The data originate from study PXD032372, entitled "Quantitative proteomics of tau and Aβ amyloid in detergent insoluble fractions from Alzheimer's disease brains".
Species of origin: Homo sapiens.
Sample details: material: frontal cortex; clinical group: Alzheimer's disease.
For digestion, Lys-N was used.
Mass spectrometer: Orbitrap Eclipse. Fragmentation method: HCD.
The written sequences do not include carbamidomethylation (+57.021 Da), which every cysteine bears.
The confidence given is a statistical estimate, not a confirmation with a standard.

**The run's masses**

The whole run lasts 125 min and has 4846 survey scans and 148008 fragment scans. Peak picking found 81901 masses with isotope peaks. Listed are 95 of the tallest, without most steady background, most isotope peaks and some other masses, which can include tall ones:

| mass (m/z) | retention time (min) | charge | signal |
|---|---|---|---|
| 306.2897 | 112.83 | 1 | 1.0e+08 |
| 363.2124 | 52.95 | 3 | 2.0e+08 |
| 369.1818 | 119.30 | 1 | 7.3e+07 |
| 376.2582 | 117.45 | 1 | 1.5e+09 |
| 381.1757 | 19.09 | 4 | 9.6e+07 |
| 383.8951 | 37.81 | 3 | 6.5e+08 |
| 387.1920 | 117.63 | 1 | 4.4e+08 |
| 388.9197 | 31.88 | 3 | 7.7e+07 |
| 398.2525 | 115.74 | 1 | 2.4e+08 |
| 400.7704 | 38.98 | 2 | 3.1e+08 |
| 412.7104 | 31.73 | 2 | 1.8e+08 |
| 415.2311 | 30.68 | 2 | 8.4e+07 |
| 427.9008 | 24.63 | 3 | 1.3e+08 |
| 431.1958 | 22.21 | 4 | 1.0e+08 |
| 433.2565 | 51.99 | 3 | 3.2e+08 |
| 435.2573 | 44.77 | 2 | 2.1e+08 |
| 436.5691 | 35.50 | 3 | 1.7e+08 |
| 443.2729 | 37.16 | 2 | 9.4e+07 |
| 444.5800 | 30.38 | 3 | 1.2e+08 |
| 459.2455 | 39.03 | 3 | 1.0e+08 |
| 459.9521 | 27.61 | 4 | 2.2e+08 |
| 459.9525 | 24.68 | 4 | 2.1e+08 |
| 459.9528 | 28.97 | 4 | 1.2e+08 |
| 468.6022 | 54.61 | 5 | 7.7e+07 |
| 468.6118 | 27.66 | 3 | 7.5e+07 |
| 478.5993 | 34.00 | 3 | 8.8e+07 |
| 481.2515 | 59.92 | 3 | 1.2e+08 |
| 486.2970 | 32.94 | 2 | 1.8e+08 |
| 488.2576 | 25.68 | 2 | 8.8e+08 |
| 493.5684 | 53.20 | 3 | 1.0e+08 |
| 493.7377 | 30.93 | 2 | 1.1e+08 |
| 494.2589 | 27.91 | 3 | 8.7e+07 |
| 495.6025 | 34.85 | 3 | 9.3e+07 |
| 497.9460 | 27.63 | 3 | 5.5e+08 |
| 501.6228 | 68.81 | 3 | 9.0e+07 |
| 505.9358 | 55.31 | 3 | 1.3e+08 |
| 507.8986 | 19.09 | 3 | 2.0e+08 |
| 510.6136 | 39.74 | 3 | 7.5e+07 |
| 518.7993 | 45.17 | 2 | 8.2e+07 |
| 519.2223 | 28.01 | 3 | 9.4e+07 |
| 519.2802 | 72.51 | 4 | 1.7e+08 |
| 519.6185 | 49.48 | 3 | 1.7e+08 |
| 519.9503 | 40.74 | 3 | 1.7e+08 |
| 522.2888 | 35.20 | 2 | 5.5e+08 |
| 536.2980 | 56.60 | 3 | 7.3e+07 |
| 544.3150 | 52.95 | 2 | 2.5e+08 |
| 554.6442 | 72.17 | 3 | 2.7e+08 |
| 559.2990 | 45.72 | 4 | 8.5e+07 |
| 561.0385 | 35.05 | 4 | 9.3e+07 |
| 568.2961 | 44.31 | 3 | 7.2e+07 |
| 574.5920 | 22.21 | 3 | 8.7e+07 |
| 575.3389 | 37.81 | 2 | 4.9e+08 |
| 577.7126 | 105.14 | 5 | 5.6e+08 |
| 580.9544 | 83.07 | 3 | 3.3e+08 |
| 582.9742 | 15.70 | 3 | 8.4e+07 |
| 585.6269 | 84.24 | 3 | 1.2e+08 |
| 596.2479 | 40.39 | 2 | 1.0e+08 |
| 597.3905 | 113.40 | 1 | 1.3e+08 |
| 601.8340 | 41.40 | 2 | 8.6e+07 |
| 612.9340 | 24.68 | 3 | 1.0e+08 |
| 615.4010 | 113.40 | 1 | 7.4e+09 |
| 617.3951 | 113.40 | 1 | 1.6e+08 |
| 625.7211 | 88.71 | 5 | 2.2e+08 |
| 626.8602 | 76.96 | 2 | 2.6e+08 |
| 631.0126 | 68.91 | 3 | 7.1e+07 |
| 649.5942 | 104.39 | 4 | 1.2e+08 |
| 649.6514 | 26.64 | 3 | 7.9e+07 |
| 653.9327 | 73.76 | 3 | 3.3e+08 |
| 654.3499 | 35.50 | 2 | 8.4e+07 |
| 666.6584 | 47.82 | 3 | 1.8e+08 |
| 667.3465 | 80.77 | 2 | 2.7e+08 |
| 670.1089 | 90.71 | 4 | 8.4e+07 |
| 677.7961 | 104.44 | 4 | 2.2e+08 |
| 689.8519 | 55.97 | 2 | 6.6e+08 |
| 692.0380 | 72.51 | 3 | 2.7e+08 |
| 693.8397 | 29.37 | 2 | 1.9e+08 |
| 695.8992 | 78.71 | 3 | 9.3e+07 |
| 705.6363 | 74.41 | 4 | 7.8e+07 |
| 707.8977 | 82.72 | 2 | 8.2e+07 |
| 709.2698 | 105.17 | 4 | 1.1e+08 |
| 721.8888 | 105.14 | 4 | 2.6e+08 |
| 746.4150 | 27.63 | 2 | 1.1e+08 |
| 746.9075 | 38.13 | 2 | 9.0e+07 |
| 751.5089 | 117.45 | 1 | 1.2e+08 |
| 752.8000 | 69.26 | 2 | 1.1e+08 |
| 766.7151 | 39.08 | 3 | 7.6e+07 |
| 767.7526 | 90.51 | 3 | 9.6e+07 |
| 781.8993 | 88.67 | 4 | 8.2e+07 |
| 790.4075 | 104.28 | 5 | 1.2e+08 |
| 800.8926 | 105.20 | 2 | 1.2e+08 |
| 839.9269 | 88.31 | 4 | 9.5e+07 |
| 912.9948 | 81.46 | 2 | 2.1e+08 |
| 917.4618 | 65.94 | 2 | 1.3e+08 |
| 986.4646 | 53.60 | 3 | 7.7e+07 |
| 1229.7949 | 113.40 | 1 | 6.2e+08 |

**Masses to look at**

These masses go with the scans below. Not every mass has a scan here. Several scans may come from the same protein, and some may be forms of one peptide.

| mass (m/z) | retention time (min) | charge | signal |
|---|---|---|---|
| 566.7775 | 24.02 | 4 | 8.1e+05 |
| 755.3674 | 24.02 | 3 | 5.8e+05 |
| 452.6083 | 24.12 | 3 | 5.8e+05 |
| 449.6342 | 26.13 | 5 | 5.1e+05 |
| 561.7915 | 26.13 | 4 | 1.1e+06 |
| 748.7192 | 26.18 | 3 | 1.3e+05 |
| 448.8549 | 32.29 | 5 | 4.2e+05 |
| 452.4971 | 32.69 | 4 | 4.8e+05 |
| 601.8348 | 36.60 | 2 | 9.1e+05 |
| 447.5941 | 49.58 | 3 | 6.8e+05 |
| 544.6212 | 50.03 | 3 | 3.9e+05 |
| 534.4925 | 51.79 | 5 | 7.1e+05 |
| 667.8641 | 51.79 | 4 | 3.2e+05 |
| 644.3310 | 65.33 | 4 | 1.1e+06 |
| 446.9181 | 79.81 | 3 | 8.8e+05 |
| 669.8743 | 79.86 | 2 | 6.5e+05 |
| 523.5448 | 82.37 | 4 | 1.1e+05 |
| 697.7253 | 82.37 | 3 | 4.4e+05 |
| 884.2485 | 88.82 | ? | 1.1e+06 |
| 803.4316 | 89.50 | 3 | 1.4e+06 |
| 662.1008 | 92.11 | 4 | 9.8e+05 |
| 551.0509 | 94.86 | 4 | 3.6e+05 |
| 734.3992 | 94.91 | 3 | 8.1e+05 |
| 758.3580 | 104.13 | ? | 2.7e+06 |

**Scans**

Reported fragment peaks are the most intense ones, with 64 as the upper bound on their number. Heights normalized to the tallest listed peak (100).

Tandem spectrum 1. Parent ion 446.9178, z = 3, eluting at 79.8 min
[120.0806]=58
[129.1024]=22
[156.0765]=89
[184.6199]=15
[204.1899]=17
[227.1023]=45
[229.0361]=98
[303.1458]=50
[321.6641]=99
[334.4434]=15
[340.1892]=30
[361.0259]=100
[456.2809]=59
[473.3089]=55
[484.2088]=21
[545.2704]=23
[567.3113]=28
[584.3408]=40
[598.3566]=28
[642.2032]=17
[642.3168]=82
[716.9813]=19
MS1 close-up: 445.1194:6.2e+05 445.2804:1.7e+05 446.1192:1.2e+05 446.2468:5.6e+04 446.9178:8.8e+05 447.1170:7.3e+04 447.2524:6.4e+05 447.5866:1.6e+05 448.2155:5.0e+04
Fragment annotation: 156.0765 (y_1 +H), 303.1458 (y_2 +F), 545.2704 (y_4 +EL), 642.3168 (y_5 +P), 321.6641 (y_5(2+)), 456.2809 (b_4), 584.3408 (b_5 +Q), 340.1892 (b_3-NH3), 567.3113 (b_5-NH3), 227.1023 (int PE), 120.0806 (immonium F)
Top candidate: KVEVQLPELFH
Estimated probability: 0.99
Next best: nothing close

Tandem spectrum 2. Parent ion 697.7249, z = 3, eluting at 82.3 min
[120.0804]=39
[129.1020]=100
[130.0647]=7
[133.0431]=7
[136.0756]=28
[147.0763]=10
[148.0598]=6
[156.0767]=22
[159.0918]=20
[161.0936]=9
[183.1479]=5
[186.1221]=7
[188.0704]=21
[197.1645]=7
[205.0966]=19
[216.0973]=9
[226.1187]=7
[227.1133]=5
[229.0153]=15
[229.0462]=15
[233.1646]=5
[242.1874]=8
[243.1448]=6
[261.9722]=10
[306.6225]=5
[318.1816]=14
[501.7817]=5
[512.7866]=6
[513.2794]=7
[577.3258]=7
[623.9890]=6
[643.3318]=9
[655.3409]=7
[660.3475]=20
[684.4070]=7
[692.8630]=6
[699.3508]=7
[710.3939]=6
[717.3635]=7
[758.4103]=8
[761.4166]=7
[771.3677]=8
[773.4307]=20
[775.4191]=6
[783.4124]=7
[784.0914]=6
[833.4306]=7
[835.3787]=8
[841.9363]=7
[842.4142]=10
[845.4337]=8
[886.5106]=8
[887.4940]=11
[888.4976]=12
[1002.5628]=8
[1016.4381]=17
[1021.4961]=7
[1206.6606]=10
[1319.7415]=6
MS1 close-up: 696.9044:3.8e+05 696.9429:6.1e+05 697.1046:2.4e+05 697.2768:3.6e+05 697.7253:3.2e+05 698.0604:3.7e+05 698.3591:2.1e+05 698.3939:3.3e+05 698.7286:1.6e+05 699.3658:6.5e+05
Fragment annotation: 205.0966 (y_1 +W), 318.1816 (y_2 +L), 243.1448 (b_2 +KN), 513.2794 (b_5 +AAQ), 660.3475 (b_6 +F), 773.4307 (b_7 +L), 886.5106 (b_8 +L), 887.4940 (b_16(2+)), 226.1187 (b_2-NH3), 120.0804 (immonium F), 159.0918 (immonium W)
Top candidate: KNAAQFLLSTNDKTIKLW
Estimated probability: 0.90
Next best: nothing close

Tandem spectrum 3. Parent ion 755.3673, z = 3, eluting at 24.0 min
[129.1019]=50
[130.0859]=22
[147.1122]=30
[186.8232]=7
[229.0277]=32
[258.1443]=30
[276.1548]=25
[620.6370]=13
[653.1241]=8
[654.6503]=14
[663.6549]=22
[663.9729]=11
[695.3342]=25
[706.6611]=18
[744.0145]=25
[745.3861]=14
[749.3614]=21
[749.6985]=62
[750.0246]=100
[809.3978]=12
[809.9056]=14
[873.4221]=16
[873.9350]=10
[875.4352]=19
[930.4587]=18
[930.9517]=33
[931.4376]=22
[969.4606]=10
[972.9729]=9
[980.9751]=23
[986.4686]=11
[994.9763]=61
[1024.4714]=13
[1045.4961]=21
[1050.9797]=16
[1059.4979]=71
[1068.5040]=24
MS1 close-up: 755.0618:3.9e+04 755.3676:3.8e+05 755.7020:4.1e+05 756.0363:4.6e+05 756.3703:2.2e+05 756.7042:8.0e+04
Fragment annotation: 147.1122 (y_1 +K), 276.1548 (y_2 +E), 695.3342 (y_11(2+)), 1068.5040 (y_17(2+)), 875.4352 (b_7), 809.3978 (b_13(2+)), 873.4221 (b_14(2+) +Q), 930.4587 (b_15(2+) +N), 994.9763 (b_16(2+) +E), 1059.4979 (b_17(2+) +E), 129.1019 (y_1-H2O), 130.0859 (y_1-NH3), 258.1443 (y_2-H2O), 1024.4714 (y_16-NH3(2+)), 986.4686 (b_16-NH3(2+)), 1050.9797 (b_17-NH3(2+)), 749.3614 (prec-H2O(3+)), 749.6985 (prec-NH3(3+)), 809.9056 (b_13(2+) 13C)
Top candidate: KAQFERDLQTRDEQNEEK
Estimated probability: 0.90
Next best: nothing close

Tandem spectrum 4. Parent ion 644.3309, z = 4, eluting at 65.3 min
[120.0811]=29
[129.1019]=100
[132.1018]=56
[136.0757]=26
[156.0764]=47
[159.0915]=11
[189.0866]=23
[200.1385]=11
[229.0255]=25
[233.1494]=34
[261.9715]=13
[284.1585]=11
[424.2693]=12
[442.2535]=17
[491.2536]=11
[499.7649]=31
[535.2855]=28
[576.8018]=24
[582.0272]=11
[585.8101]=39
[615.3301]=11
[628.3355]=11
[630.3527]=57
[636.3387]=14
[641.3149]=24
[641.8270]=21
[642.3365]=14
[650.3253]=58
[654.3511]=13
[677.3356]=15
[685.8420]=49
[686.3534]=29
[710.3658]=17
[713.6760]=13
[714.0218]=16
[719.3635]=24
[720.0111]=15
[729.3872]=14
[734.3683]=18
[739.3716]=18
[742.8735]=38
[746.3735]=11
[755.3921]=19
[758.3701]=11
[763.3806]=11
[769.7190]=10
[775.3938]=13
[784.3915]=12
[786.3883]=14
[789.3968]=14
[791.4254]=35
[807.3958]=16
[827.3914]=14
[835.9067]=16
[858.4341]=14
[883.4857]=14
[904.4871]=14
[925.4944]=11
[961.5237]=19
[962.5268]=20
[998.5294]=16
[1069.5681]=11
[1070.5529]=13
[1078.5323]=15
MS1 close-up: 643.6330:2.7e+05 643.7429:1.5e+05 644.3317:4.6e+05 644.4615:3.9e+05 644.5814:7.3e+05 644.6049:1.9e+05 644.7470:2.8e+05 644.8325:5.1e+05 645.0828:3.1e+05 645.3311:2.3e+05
Fragment annotation: 132.1018 (y_1 +L), 233.1494 (y_2 +T), 791.4254 (y_7), 961.5237 (y_9 +GL), 883.4857 (b_7), 442.2535 (b_7(2+)), 998.5294 (b_8 +D), 499.7649 (b_8(2+)), 1069.5681 (b_9 +A), 535.2855 (b_9(2+)), 585.8101 (b_10(2+) +T), 650.3253 (b_11(2+) +E), 685.8420 (b_12(2+) +A), 742.8735 (b_13(2+) +N), 807.3958 (b_14(2+) +E), 835.9067 (b_15(2+) +G), 1078.5323 (b_19(2+)), 719.3635 (b_19(3+)), 491.2536 (b_8-NH3(2+)), 576.8018 (b_10-H2O(2+)), 641.3149 (b_11-H2O(2+)), 641.8270 (b_11-NH3(2+)), 677.3356 (b_12-NH3(2+)), 734.3683 (b_13-NH3(2+)), 827.3914 (b_15-NH3(2+)), 189.0866 (int ST), 962.5268 (y_9 13C)
Top candidate: KLQRELDDATEANEGLSREVSTL
Estimated probability: 0.99
Next best: nothing close

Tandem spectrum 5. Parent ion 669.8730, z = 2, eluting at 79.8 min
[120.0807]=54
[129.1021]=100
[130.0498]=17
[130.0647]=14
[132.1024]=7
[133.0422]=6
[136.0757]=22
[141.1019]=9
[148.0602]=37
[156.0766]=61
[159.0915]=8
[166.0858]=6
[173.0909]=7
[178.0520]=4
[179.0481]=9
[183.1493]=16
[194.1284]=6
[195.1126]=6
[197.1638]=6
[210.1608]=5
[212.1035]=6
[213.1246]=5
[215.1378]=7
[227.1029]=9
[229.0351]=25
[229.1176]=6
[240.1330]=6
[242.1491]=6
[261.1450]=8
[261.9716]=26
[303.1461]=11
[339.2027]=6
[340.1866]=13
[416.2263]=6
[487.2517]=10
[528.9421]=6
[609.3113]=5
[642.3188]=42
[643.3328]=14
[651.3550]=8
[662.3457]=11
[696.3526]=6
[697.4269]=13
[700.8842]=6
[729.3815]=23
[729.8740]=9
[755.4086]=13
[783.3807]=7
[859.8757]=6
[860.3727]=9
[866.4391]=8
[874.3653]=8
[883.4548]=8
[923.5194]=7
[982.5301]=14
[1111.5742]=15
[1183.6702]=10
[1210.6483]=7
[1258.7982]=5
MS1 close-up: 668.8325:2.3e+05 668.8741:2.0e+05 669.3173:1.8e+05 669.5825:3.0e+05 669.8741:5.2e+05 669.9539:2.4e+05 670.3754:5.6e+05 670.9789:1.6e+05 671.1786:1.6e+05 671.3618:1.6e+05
Same neutral mass as scan 1, at another charge and at about the same time. Shared peaks include that scan's y_1, y_2 and y_5.
Fragment annotation: 156.0766 (y_1 +H), 303.1461 (y_2 +F), 416.2263 (y_3 +L), 642.3188 (y_5 +PE), 755.4086 (y_6 +L), 883.4548 (y_7 +Q), 982.5301 (y_8 +V), 1111.5742 (y_9 +E), 1210.6483 (y_10 +V), 697.4269 (b_6), 923.5194 (b_8 +PE), 1183.6702 (b_10 +LF), 866.4391 (y_7-NH3), 210.1608 (b_2-H2O), 339.2027 (b_3-H2O), 340.1866 (b_3-NH3), 487.2517 (int PELF), 120.0807 (immonium F)
Top candidate: KVEVQLPELFH
Estimated probability: 0.99
Next best: nothing close

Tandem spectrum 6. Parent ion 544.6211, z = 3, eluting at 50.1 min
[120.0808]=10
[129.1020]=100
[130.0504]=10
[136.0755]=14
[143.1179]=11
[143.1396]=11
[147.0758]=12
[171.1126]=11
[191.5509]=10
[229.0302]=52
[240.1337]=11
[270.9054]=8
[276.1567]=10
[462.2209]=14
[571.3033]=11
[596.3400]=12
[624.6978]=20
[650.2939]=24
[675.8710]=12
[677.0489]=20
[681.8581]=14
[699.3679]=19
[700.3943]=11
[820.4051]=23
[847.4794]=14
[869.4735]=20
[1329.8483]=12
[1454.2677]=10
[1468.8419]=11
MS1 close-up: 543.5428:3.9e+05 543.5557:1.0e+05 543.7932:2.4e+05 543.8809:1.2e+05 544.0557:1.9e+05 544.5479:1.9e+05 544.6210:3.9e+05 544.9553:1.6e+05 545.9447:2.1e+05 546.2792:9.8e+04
Fragment annotation: 276.1567 (y_2 +KE), 462.2209 (y_4 +GE), 650.2939 (y_6 +ST), 820.4051 (y_8 +GL), 571.3033 (b_5), 699.3679 (b_6 +Q), 869.4735 (b_8 +LG), 130.0504 (y_1-H2O), 240.1337 (b_2-H2O)
Top candidate: KELAEQLGLSTGEKE
Estimated probability: 0.99
Next best: nothing close

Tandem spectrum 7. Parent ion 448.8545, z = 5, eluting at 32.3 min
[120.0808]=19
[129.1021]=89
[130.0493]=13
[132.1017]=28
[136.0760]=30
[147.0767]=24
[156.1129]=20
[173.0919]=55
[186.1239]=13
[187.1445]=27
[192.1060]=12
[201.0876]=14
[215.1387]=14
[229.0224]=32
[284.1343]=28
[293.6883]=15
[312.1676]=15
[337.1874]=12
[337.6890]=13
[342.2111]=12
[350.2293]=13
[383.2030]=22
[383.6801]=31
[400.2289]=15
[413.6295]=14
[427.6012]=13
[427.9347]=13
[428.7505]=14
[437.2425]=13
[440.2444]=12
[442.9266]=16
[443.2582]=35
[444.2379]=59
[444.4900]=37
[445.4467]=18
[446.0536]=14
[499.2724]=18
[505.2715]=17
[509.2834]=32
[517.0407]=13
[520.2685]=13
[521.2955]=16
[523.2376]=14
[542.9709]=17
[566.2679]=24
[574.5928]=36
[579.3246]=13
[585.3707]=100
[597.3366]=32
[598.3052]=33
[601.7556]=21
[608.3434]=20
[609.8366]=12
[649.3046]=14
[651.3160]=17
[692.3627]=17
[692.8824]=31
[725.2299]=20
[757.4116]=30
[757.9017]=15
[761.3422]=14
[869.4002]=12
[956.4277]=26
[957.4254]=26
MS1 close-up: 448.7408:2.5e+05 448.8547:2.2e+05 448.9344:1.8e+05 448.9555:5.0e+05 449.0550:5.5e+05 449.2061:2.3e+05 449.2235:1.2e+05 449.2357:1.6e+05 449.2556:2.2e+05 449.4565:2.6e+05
Fragment annotation: 132.1017 (y_1 +L), 585.3707 (y_5), 692.8824 (y_12(2+)), 757.4116 (y_13(2+) +E), 505.2715 (y_13(3+)), 542.9709 (y_14(3+) +L), 400.2289 (b_3 +KRD), 428.7505 (b_7(2+)), 383.2030 (b_3-NH3), 192.1060 (b_3-NH3(2+)), 597.3366 (b_5-NH3), 499.2724 (b_9-NH3(2+)), 445.4467 (prec-NH3(5+))
Top candidate: KRDITLEASRENNKPRTVL
Estimated probability: 0.90
Next best: nothing close

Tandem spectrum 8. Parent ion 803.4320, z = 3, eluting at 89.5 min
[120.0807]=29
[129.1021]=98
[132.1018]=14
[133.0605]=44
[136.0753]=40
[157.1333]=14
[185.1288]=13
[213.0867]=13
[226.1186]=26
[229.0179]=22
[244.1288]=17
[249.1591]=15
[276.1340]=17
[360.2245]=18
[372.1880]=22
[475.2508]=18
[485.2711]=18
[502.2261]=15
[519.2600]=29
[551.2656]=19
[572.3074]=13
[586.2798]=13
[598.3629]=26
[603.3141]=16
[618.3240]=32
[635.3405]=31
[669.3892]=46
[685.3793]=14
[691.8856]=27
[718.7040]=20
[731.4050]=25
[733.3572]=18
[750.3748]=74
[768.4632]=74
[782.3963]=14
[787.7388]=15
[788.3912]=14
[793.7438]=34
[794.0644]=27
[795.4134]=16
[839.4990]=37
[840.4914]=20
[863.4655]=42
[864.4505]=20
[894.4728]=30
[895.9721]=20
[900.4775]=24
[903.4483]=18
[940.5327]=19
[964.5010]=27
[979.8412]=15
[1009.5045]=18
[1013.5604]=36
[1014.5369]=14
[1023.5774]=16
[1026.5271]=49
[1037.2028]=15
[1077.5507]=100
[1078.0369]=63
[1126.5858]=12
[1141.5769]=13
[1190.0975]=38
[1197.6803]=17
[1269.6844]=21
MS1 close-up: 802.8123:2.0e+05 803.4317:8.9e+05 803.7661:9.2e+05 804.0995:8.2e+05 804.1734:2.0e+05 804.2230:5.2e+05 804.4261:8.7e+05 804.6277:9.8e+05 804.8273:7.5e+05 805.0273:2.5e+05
Fragment annotation: 133.0605 (y_1 +N), 360.2245 (y_3 +KV), 475.2508 (y_4 +D), 603.3141 (y_5 +Q), 750.3748 (y_6 +F), 863.4655 (y_7 +I), 1026.5271 (y_8 +Y), 372.1880 (b_3 +KEN), 485.2711 (b_4 +I), 598.3629 (b_5 +I), 669.3892 (b_6 +A), 768.4632 (b_7 +V), 839.4990 (b_8 +A), 940.5327 (b_9 +T), 1269.6844 (b_12 +TNN), 635.3405 (b_12(2+)), 691.8856 (b_13(2+) +L), 586.2798 (y_5-NH3), 733.3572 (y_6-NH3), 1009.5045 (y_8-NH3), 618.3240 (y_10-H2O(2+)), 1023.5774 (b_10-H2O), 894.4728 (b_16-H2O(2+)), 157.1333 (int IA-CO), 185.1288 (int IA), 244.1288 (int DK), 276.1340 (int FQ), 519.2600 (int FQDK), 120.0807 (immonium F), 136.0753 (immonium Y)
Top candidate: KENIIAVATTNNLYIFQDKVN
Estimated probability: 0.99
Next best: nothing close

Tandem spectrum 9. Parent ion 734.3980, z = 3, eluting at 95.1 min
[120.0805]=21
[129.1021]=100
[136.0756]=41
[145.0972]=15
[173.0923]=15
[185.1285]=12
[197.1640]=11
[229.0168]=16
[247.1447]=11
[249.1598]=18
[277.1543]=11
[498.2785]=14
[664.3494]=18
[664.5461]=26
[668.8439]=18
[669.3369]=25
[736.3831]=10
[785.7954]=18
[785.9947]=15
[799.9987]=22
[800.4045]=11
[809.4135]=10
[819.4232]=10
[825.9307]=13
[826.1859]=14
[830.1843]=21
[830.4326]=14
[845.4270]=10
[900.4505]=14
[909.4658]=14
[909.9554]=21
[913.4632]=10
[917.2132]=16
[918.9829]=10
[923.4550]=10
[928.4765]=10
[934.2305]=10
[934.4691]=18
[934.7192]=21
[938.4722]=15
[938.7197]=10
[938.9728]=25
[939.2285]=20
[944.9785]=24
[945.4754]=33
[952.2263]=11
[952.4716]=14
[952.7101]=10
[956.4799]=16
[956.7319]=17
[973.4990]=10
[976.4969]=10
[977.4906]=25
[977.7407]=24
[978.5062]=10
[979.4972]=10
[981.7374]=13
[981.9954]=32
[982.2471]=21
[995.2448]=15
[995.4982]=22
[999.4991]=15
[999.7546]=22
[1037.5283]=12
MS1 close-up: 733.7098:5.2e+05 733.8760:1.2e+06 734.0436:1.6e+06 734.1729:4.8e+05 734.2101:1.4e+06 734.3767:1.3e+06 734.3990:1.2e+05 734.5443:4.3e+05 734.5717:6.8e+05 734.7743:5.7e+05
Fragment annotation: 978.5062 (y_9), 498.2785 (b_9(2+)), 928.4765 (y_17-NH3(2+)), 136.0756 (immonium Y)
Top candidate: KLSSSIIHEIDSILGNKPYS
Estimated probability: 0.60
Next best: nothing close

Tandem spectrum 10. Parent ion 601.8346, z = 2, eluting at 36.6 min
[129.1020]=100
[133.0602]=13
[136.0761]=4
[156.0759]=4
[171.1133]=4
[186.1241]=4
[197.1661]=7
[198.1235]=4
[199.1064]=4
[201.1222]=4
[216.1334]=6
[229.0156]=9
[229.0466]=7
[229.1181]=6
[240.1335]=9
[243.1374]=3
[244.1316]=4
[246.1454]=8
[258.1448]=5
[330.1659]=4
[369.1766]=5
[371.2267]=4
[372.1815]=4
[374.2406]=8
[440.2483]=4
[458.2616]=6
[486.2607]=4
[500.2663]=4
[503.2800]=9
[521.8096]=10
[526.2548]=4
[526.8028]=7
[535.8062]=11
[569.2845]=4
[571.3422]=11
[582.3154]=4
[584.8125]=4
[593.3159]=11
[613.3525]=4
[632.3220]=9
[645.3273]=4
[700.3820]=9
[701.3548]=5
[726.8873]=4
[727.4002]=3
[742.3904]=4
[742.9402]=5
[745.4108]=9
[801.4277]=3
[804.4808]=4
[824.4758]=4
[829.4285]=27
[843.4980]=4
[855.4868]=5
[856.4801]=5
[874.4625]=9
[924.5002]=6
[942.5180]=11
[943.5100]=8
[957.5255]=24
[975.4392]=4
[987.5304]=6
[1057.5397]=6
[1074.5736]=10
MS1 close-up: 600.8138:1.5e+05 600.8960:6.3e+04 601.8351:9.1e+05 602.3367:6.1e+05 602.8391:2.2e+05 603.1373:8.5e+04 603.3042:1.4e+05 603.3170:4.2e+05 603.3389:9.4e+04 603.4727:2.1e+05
Fragment annotation: 133.0602 (y_1 +N), 246.1454 (y_2 +I), 374.2406 (y_3 +K), 503.2800 (y_4 +E), 632.3220 (y_5 +E), 745.4108 (y_6 +I), 874.4625 (y_7 +E), 987.5304 (y_8 +L), 1074.5736 (y_9 +S), 216.1334 (b_2 +KS), 458.2616 (b_4 +LE), 571.3422 (b_5 +I), 700.3820 (b_6 +E), 829.4285 (b_7 +E), 957.5255 (b_8 +K), 535.8062 (b_9(2+) +I), 229.1181 (y_2-NH3), 486.2607 (y_4-NH3), 727.4002 (y_6-H2O), 1057.5397 (y_9-NH3), 198.1235 (b_2-H2O), 199.1064 (b_2-NH3), 440.2483 (b_4-H2O), 526.8028 (b_9-H2O(2+)), 801.4277 (a_7), 593.3159 (prec-NH3(2+)), 201.1222 (int SL), 240.1335 (int EK-H2O), 258.1448 (int EK), 330.1659 (int SLE), 371.2267 (int EKI), 500.2663 (int IEEK)
Top candidate: KSLEIEEKIN
Estimated probability: 0.99
Next best: nothing close

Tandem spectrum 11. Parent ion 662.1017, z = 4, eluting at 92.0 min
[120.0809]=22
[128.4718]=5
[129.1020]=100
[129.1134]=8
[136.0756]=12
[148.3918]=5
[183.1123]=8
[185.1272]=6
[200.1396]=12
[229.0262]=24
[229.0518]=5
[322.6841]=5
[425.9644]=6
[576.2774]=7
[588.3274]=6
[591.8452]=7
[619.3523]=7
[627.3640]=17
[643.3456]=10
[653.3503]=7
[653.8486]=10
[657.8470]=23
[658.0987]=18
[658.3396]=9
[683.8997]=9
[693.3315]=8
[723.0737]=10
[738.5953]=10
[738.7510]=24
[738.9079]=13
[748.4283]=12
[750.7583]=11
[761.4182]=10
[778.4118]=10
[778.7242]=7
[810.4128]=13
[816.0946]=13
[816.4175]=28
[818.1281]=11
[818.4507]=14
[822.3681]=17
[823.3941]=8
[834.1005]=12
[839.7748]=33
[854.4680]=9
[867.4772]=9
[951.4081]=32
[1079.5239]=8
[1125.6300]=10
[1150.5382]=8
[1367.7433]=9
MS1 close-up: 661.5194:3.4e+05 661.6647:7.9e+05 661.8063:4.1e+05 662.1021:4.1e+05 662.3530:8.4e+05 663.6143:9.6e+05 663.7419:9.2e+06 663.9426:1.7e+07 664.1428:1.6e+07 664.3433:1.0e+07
Fragment annotation: 693.3315 (y_5), 822.3681 (y_6 +E), 951.4081 (y_7 +E), 1079.5239 (y_8 +K), 1150.5382 (y_9 +A), 816.0946 (y_21(3+)), 839.7748 (y_22(3+) +A), 200.1396 (b_2 +KA), 591.8452 (b_11(2+)), 627.3640 (b_12(2+) +A), 683.8997 (b_13(2+) +L), 748.4283 (b_14(2+) +E), 183.1123 (b_2-NH3), 657.8470 (prec-NH3(4+)), 120.0809 (immonium F), 129.1134 (immonium R), 658.0987 (prec-NH3(4+) 13C)
Top candidate: KALSLARALEEALEAKEEFERQN
Estimated probability: 0.90
Next best: nothing close

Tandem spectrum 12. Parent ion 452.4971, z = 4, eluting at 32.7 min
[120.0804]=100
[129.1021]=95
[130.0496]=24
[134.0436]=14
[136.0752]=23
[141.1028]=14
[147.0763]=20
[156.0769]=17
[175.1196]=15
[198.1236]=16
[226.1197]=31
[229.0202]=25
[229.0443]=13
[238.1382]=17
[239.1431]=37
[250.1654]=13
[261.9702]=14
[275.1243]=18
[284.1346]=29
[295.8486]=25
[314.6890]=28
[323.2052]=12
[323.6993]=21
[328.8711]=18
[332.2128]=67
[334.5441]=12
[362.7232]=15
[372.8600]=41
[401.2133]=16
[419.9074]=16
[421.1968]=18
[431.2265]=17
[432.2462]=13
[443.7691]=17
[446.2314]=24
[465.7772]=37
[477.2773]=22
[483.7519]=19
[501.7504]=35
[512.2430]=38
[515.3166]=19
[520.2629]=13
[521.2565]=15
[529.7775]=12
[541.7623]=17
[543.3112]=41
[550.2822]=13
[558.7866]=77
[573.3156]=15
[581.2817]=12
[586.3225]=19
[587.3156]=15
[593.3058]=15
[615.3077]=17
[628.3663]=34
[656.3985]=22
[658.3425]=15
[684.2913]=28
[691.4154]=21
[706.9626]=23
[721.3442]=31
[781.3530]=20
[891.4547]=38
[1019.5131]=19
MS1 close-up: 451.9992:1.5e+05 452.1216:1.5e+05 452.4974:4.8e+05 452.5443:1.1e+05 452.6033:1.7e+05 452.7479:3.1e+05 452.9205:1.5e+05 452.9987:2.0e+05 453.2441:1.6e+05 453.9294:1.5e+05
Fragment annotation: 477.2773 (y_4), 239.1431 (y_4(2+)), 721.3442 (y_6 +ED), 891.4547 (y_8 +GL), 446.2314 (y_8(2+)), 1019.5131 (y_9 +Q), 558.7866 (y_10(2+) +P), 372.8600 (y_10(3+)), 129.1021 (b_2(2+) +KK), 691.4154 (b_6), 501.7504 (y_9-NH3(2+)), 120.0804 (immonium F)
Top candidate: KKSSLFPQGLEDSKRS
Estimated probability: 0.90
Next best: nothing close

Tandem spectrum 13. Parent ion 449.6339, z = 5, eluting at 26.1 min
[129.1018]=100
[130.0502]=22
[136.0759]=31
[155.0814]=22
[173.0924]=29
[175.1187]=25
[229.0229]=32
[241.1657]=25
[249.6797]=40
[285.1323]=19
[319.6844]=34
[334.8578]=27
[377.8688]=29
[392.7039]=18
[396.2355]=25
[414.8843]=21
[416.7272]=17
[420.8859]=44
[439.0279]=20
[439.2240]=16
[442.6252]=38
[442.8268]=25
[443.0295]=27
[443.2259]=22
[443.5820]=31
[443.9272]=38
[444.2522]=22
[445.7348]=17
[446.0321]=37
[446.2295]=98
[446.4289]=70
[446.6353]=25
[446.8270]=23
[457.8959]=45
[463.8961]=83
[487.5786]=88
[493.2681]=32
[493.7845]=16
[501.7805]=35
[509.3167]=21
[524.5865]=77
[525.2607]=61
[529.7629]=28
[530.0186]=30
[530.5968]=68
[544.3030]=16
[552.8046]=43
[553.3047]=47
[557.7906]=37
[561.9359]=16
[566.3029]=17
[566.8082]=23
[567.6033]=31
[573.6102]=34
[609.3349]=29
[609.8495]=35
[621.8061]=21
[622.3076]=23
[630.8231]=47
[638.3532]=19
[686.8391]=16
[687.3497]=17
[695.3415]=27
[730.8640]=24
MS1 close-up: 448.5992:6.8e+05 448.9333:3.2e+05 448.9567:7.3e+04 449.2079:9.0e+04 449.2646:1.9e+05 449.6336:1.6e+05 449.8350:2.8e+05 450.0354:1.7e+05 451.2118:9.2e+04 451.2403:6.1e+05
Fragment annotation: 175.1187 (y_1 +R), 501.7805 (y_9(2+)), 334.8578 (y_9(3+)), 566.3029 (y_10(2+) +E), 377.8688 (y_10(3+)), 630.8231 (y_11(2+) +E), 420.8859 (y_11(3+)), 695.3415 (y_12(2+) +E), 463.8961 (y_12(3+)), 730.8640 (y_13(2+) +A), 487.5786 (y_13(3+)), 530.5968 (y_14(3+) +E), 573.6102 (y_15(3+) +E), 621.8061 (b_10(2+)), 493.2681 (y_9-NH3(2+)), 557.7906 (y_10-NH3(2+)), 622.3076 (y_11-NH3(2+)), 686.8391 (y_12-NH3(2+)), 396.2355 (b_3-NH3), 509.3167 (b_4-NH3), 638.3532 (b_5-NH3), 319.6844 (b_5-NH3(2+)), 446.0321 (prec-H2O(5+)), 446.2295 (prec-NH3(5+)), 155.0814 (int AT-H2O), 173.0924 (int AT), 446.4289 (prec-NH3(5+) 13C), 566.8082 (y_10(2+) 13C)
Top candidate: KRQLEEAEEEATRANASRR
Estimated probability: 0.90
Next best: nothing close

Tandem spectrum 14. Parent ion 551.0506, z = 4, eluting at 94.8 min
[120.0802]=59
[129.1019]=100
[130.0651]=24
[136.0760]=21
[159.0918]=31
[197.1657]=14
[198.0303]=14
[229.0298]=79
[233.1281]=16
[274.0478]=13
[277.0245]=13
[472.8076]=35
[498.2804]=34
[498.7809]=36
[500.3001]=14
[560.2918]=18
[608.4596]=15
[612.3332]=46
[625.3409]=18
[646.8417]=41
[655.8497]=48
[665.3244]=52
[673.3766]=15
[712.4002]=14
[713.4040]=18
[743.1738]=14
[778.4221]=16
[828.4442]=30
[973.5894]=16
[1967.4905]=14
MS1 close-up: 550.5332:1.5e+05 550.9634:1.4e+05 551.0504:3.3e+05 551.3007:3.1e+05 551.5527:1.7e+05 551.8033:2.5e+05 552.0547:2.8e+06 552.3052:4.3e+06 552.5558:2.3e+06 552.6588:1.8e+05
Fragment annotation: 665.3244 (y_6), 778.4221 (y_7 +L), 498.2804 (b_9(2+)), 612.3332 (b_11(2+) +ID), 655.8497 (b_12(2+) +S), 712.4002 (b_13(2+) +I), 646.8417 (b_12-H2O(2+)), 136.0760 (immonium Y), 498.7809 (b_9(2+) 13C)
Top candidate: KLSSSIIHEIDSILGNKPYS
Estimated probability: 0.90
Next best: nothing close

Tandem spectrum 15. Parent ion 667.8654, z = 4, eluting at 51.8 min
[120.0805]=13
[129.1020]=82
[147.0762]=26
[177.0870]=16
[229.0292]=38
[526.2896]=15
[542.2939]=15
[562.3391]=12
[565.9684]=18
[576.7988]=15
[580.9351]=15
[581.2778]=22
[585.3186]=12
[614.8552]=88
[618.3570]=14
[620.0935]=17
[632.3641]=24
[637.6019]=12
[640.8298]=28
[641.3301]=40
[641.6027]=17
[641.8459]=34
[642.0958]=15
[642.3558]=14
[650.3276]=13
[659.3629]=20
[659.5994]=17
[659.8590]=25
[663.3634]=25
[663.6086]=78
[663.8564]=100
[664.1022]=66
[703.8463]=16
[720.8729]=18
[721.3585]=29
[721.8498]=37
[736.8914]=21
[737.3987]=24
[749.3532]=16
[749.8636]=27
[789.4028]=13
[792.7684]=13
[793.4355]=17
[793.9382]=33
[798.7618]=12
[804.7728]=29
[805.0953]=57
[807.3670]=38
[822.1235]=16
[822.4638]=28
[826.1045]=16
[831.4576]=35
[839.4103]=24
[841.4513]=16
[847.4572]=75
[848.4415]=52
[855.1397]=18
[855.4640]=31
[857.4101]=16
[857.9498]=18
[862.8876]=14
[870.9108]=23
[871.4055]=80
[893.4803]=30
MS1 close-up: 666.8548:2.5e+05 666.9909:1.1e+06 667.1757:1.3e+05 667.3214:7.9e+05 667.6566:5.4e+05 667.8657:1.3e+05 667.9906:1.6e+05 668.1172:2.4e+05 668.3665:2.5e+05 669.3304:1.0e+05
Fragment annotation: 177.0870 (y_2 +AS), 614.8552 (y_11(2+)), 736.8914 (y_13(2+) +ED), 793.4355 (y_14(2+) +L), 857.9498 (y_15(2+) +E), 893.4803 (y_16(2+) +A), 804.7728 (y_21(3+)), 847.4572 (y_22(3+) +Q), 542.2939 (b_9(2+)), 663.3634 (b_11(2+) +LE), 720.8729 (b_12(2+) +D), 831.4576 (b_21(3+)), 855.1397 (b_22(3+) +A), 663.8564 (y_12-NH3(2+)), 120.0805 (b_2-H2O(2+)), 663.6086 (prec-NH3(4+)), 737.3987 (y_13(2+) 13C), 793.9382 (y_14(2+) 13C)
Top candidate: KQVRELEAELEDERKQRALAVAS
Estimated probability: 0.90
Next best: nothing close

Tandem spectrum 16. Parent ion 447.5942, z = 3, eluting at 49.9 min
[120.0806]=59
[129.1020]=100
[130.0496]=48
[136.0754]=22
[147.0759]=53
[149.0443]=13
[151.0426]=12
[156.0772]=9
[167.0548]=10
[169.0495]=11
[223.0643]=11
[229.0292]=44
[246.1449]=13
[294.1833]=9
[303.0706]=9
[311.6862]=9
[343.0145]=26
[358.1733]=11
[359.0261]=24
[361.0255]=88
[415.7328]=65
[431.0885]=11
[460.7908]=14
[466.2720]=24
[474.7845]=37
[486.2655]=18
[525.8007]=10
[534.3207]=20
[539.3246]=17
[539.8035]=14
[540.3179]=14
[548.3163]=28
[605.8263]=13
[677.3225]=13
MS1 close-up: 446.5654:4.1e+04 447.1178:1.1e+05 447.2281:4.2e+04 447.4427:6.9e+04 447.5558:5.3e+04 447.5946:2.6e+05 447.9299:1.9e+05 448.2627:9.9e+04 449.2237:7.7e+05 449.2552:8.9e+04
Fragment annotation: 147.0759 (y_1 +Q), 246.1449 (y_2 +V), 358.1733 (b_4), 486.2655 (b_5 +K), 474.7845 (b_9(2+)), 548.3163 (b_10(2+) +F), 130.0496 (y_1-NH3), 466.2720 (b_9-NH3(2+)), 539.8035 (b_10-NH3(2+)), 120.0806 (immonium F)
Top candidate: KGGDKVLLHFVQ
Estimated probability: 0.90
Next best: nothing close

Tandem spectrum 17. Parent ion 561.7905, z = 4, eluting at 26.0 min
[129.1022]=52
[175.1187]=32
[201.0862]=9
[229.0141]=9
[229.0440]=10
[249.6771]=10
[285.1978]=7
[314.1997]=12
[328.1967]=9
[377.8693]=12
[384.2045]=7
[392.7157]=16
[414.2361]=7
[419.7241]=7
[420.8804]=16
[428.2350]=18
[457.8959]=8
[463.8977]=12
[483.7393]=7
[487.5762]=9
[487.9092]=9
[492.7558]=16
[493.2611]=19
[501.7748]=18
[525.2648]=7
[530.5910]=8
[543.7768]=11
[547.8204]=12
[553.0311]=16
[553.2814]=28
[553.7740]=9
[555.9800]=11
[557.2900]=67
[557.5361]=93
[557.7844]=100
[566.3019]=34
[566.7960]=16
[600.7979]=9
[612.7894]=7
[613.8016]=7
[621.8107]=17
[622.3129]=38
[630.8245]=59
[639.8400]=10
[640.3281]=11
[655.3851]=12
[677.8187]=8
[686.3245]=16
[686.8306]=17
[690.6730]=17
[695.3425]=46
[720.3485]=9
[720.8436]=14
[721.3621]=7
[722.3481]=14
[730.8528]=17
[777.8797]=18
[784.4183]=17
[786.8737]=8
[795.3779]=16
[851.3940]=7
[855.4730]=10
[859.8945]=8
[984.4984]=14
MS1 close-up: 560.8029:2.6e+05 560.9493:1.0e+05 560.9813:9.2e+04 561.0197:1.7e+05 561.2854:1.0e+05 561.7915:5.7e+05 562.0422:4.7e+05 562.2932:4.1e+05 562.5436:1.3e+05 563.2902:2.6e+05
Same neutral mass as scan 13, at another charge and at about the same time. Shared peaks include that scan's y_10(3+), y_11(2+), y_11(3+), y_12(2+), y_12(3+), y_13(2+), y_13(3+) and y_14(3+).
Fragment annotation: 175.1187 (y_1 +R), 501.7748 (y_9(2+)), 566.3019 (y_10(2+) +E), 377.8693 (y_10(3+)), 630.8245 (y_11(2+) +E), 420.8804 (y_11(3+)), 695.3425 (y_12(2+) +E), 463.8977 (y_12(3+)), 730.8528 (y_13(2+) +A), 487.5762 (y_13(3+)), 795.3779 (y_14(2+) +E), 530.5910 (y_14(3+)), 859.8945 (y_15(2+) +E), 285.1978 (b_2 +KR), 655.3851 (b_5 +QLE), 328.1967 (b_5(2+)), 784.4183 (b_6 +E), 392.7157 (b_6(2+)), 855.4730 (b_7 +A), 428.2350 (b_7(2+)), 984.4984 (b_8 +E), 492.7558 (b_8(2+)), 557.2900 (b_9(2+) +E), 621.8107 (b_10(2+) +E), 690.6730 (b_18(3+)), 314.1997 (y_2-NH3), 493.2611 (y_9-NH3(2+)), 557.7844 (y_10-NH3(2+)), 622.3129 (y_11-NH3(2+)), 686.3245 (y_12-H2O(2+)), 686.8306 (y_12-NH3(2+)), 722.3481 (y_13-NH3(2+)), 786.8737 (y_14-NH3(2+)), 851.3940 (y_15-NH3(2+)), 384.2045 (b_6-NH3(2+)), 419.7241 (b_7-NH3(2+)), 612.7894 (b_10-H2O(2+)), 557.5361 (prec-NH3(4+)), 201.0862 (int EA), 487.9092 (y_13(3+) 13C)
Top candidate: KRQLEEAEEEATRANASRR
Estimated probability: 0.99
Next best: nothing close

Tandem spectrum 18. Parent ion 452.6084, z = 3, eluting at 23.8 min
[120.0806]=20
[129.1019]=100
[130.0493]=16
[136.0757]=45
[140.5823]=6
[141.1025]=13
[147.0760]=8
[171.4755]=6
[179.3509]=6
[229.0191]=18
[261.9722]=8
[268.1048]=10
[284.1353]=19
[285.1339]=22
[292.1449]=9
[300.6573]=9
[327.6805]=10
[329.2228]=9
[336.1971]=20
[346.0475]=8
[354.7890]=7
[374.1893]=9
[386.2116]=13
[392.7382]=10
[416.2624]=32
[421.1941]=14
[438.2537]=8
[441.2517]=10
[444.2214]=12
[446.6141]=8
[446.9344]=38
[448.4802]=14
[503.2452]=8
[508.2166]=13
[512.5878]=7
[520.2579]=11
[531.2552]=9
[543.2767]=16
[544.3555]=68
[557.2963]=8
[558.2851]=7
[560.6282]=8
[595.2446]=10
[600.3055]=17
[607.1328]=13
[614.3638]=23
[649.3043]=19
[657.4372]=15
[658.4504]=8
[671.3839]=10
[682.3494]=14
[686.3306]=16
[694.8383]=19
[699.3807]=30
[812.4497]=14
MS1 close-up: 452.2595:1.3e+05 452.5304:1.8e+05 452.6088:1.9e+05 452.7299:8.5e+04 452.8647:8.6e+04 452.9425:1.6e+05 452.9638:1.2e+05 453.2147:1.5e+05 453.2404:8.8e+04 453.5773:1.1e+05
Fragment annotation: 416.2624 (y_3 +QLR), 544.3555 (y_4 +K), 657.4372 (y_5 +I), 329.2228 (y_5(2+)), 614.3638 (y_10(2+)), 600.3055 (b_5), 300.6573 (b_5(2+)), 699.3807 (b_6 +V), 812.4497 (b_7 +I), 292.1449 (b_5-NH3(2+)), 682.3494 (b_6-NH3), 671.3839 (a_6), 446.6141 (prec-H2O(3+)), 446.9344 (prec-NH3(3+))
Top candidate: KARDEVIKQLR
Estimated probability: 0.99
Next best: nothing close

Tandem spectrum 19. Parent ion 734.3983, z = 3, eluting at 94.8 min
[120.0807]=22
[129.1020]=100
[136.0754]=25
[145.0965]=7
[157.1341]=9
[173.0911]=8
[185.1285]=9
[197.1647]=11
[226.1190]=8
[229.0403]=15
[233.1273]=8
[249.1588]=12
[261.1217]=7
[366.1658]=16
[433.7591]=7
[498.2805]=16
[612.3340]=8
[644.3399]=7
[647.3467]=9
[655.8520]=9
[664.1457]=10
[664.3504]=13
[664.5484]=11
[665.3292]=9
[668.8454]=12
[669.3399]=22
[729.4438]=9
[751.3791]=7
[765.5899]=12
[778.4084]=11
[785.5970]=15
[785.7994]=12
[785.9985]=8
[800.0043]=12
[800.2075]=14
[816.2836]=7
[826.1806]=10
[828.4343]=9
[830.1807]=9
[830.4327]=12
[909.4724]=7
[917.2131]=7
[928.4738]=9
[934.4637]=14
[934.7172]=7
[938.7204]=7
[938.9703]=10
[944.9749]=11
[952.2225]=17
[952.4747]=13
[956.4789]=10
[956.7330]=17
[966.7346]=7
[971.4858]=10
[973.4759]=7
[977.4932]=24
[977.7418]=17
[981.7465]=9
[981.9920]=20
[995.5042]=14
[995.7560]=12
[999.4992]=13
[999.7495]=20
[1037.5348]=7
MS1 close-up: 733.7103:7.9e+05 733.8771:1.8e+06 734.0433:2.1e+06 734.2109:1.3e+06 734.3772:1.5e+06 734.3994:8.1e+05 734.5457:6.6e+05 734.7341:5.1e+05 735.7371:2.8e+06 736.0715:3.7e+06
Same neutral mass as scan 14, in a different charge state and at about the same time. The peaks in common include scan 14's b_9(2+), b_11(2+), b_12(2+), y_6 and y_7.
Fragment annotation: 366.1658 (y_3 +PYS), 665.3292 (y_6 +GNK), 778.4084 (y_7 +L), 729.4438 (b_7), 433.7591 (b_8(2+) +H), 498.2805 (b_9(2+) +E), 612.3340 (b_11(2+) +ID), 655.8520 (b_12(2+) +S), 928.4738 (y_17-NH3(2+)), 136.0754 (immonium Y)
Top candidate: KLSSSIIHEIDSILGNKPYS
Estimated probability: 0.90
Next best: nothing close

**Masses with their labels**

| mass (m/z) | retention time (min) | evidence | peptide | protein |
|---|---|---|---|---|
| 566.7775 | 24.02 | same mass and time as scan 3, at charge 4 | KAQFERDLQTRDEQNEEK | MYH10 |
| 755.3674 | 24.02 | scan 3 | KAQFERDLQTRDEQNEEK | MYH10 |
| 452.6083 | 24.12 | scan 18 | KARDEVIKQLR | MYH10 |
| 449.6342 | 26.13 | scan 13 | KRQLEEAEEEATRANASRR | MYH10 |
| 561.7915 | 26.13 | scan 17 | KRQLEEAEEEATRANASRR | MYH10 |
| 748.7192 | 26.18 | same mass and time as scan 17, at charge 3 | KRQLEEAEEEATRANASRR | MYH10 |
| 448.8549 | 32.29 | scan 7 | KRDITLEASRENNKPRTVL | PPP2R2A |
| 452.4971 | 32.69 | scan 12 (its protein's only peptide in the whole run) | KKSSLFPQGLEDSKRS | GRIN2A (rests on one peptide) |
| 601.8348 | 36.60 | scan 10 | KSLEIEEKIN | PPP2R2A (or a close relative) |
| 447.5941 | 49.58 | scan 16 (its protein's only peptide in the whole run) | KGGDKVLLHFVQ | PRXL2B (rests on one peptide) |
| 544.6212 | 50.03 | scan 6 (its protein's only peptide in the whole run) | KELAEQLGLSTGEKE | EIF3G (rests on one peptide) |
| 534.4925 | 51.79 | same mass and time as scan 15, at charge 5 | KQVRELEAELEDERKQRALAVAS | MYH10 |
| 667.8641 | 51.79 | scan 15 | KQVRELEAELEDERKQRALAVAS | MYH10 |
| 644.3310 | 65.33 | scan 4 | KLQRELDDATEANEGLSREVSTL | MYH10 |
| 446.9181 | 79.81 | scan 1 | KVEVQLPELFH | KCNAB2 |
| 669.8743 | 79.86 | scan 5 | KVEVQLPELFH | KCNAB2 |
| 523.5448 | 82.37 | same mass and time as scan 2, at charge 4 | KNAAQFLLSTNDKTIKLW | PPP2R2A |
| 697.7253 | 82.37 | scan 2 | KNAAQFLLSTNDKTIKLW | PPP2R2A |
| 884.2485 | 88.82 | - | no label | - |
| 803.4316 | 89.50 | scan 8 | KENIIAVATTNNLYIFQDKVN | PPP2R2A |
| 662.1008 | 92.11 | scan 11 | KALSLARALEEALEAKEEFERQN | MYH10 |
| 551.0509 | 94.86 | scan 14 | KLSSSIIHEIDSILGNKPYS | KCNAB2 |
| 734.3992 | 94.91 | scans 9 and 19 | KLSSSIIHEIDSILGNKPYS | KCNAB2 |
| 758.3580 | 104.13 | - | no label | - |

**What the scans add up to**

- Scans 1, 5, 14 and 19: 2 peptides of Voltage-gated potassium channel subunit beta-2 (KCNAB2, Q13303). These scans cover residues 224-234 and 342-361 of its 367 residues. Scan 9 may belong here too.
- Scans 2, 7, 8 and 10: 4 peptides of Serine/threonine-protein phosphatase 2A 55 kDa regulatory subunit B alpha isoform (PPP2R2A, P63151). These scans cover residues 88-97, 105-122, 374-392 and 427-447 of its 447 residues. 1 of the peptides could also come from a close relative.
- Scans 3, 4, 11, 13, 15, 17 and 18: 6 peptides of Myosin-10 (MYH10, P35580). These scans cover residues 1484-1506, 1573-1590, 1596-1618, 1638-1648 and 1883-1924 of its 1976 residues.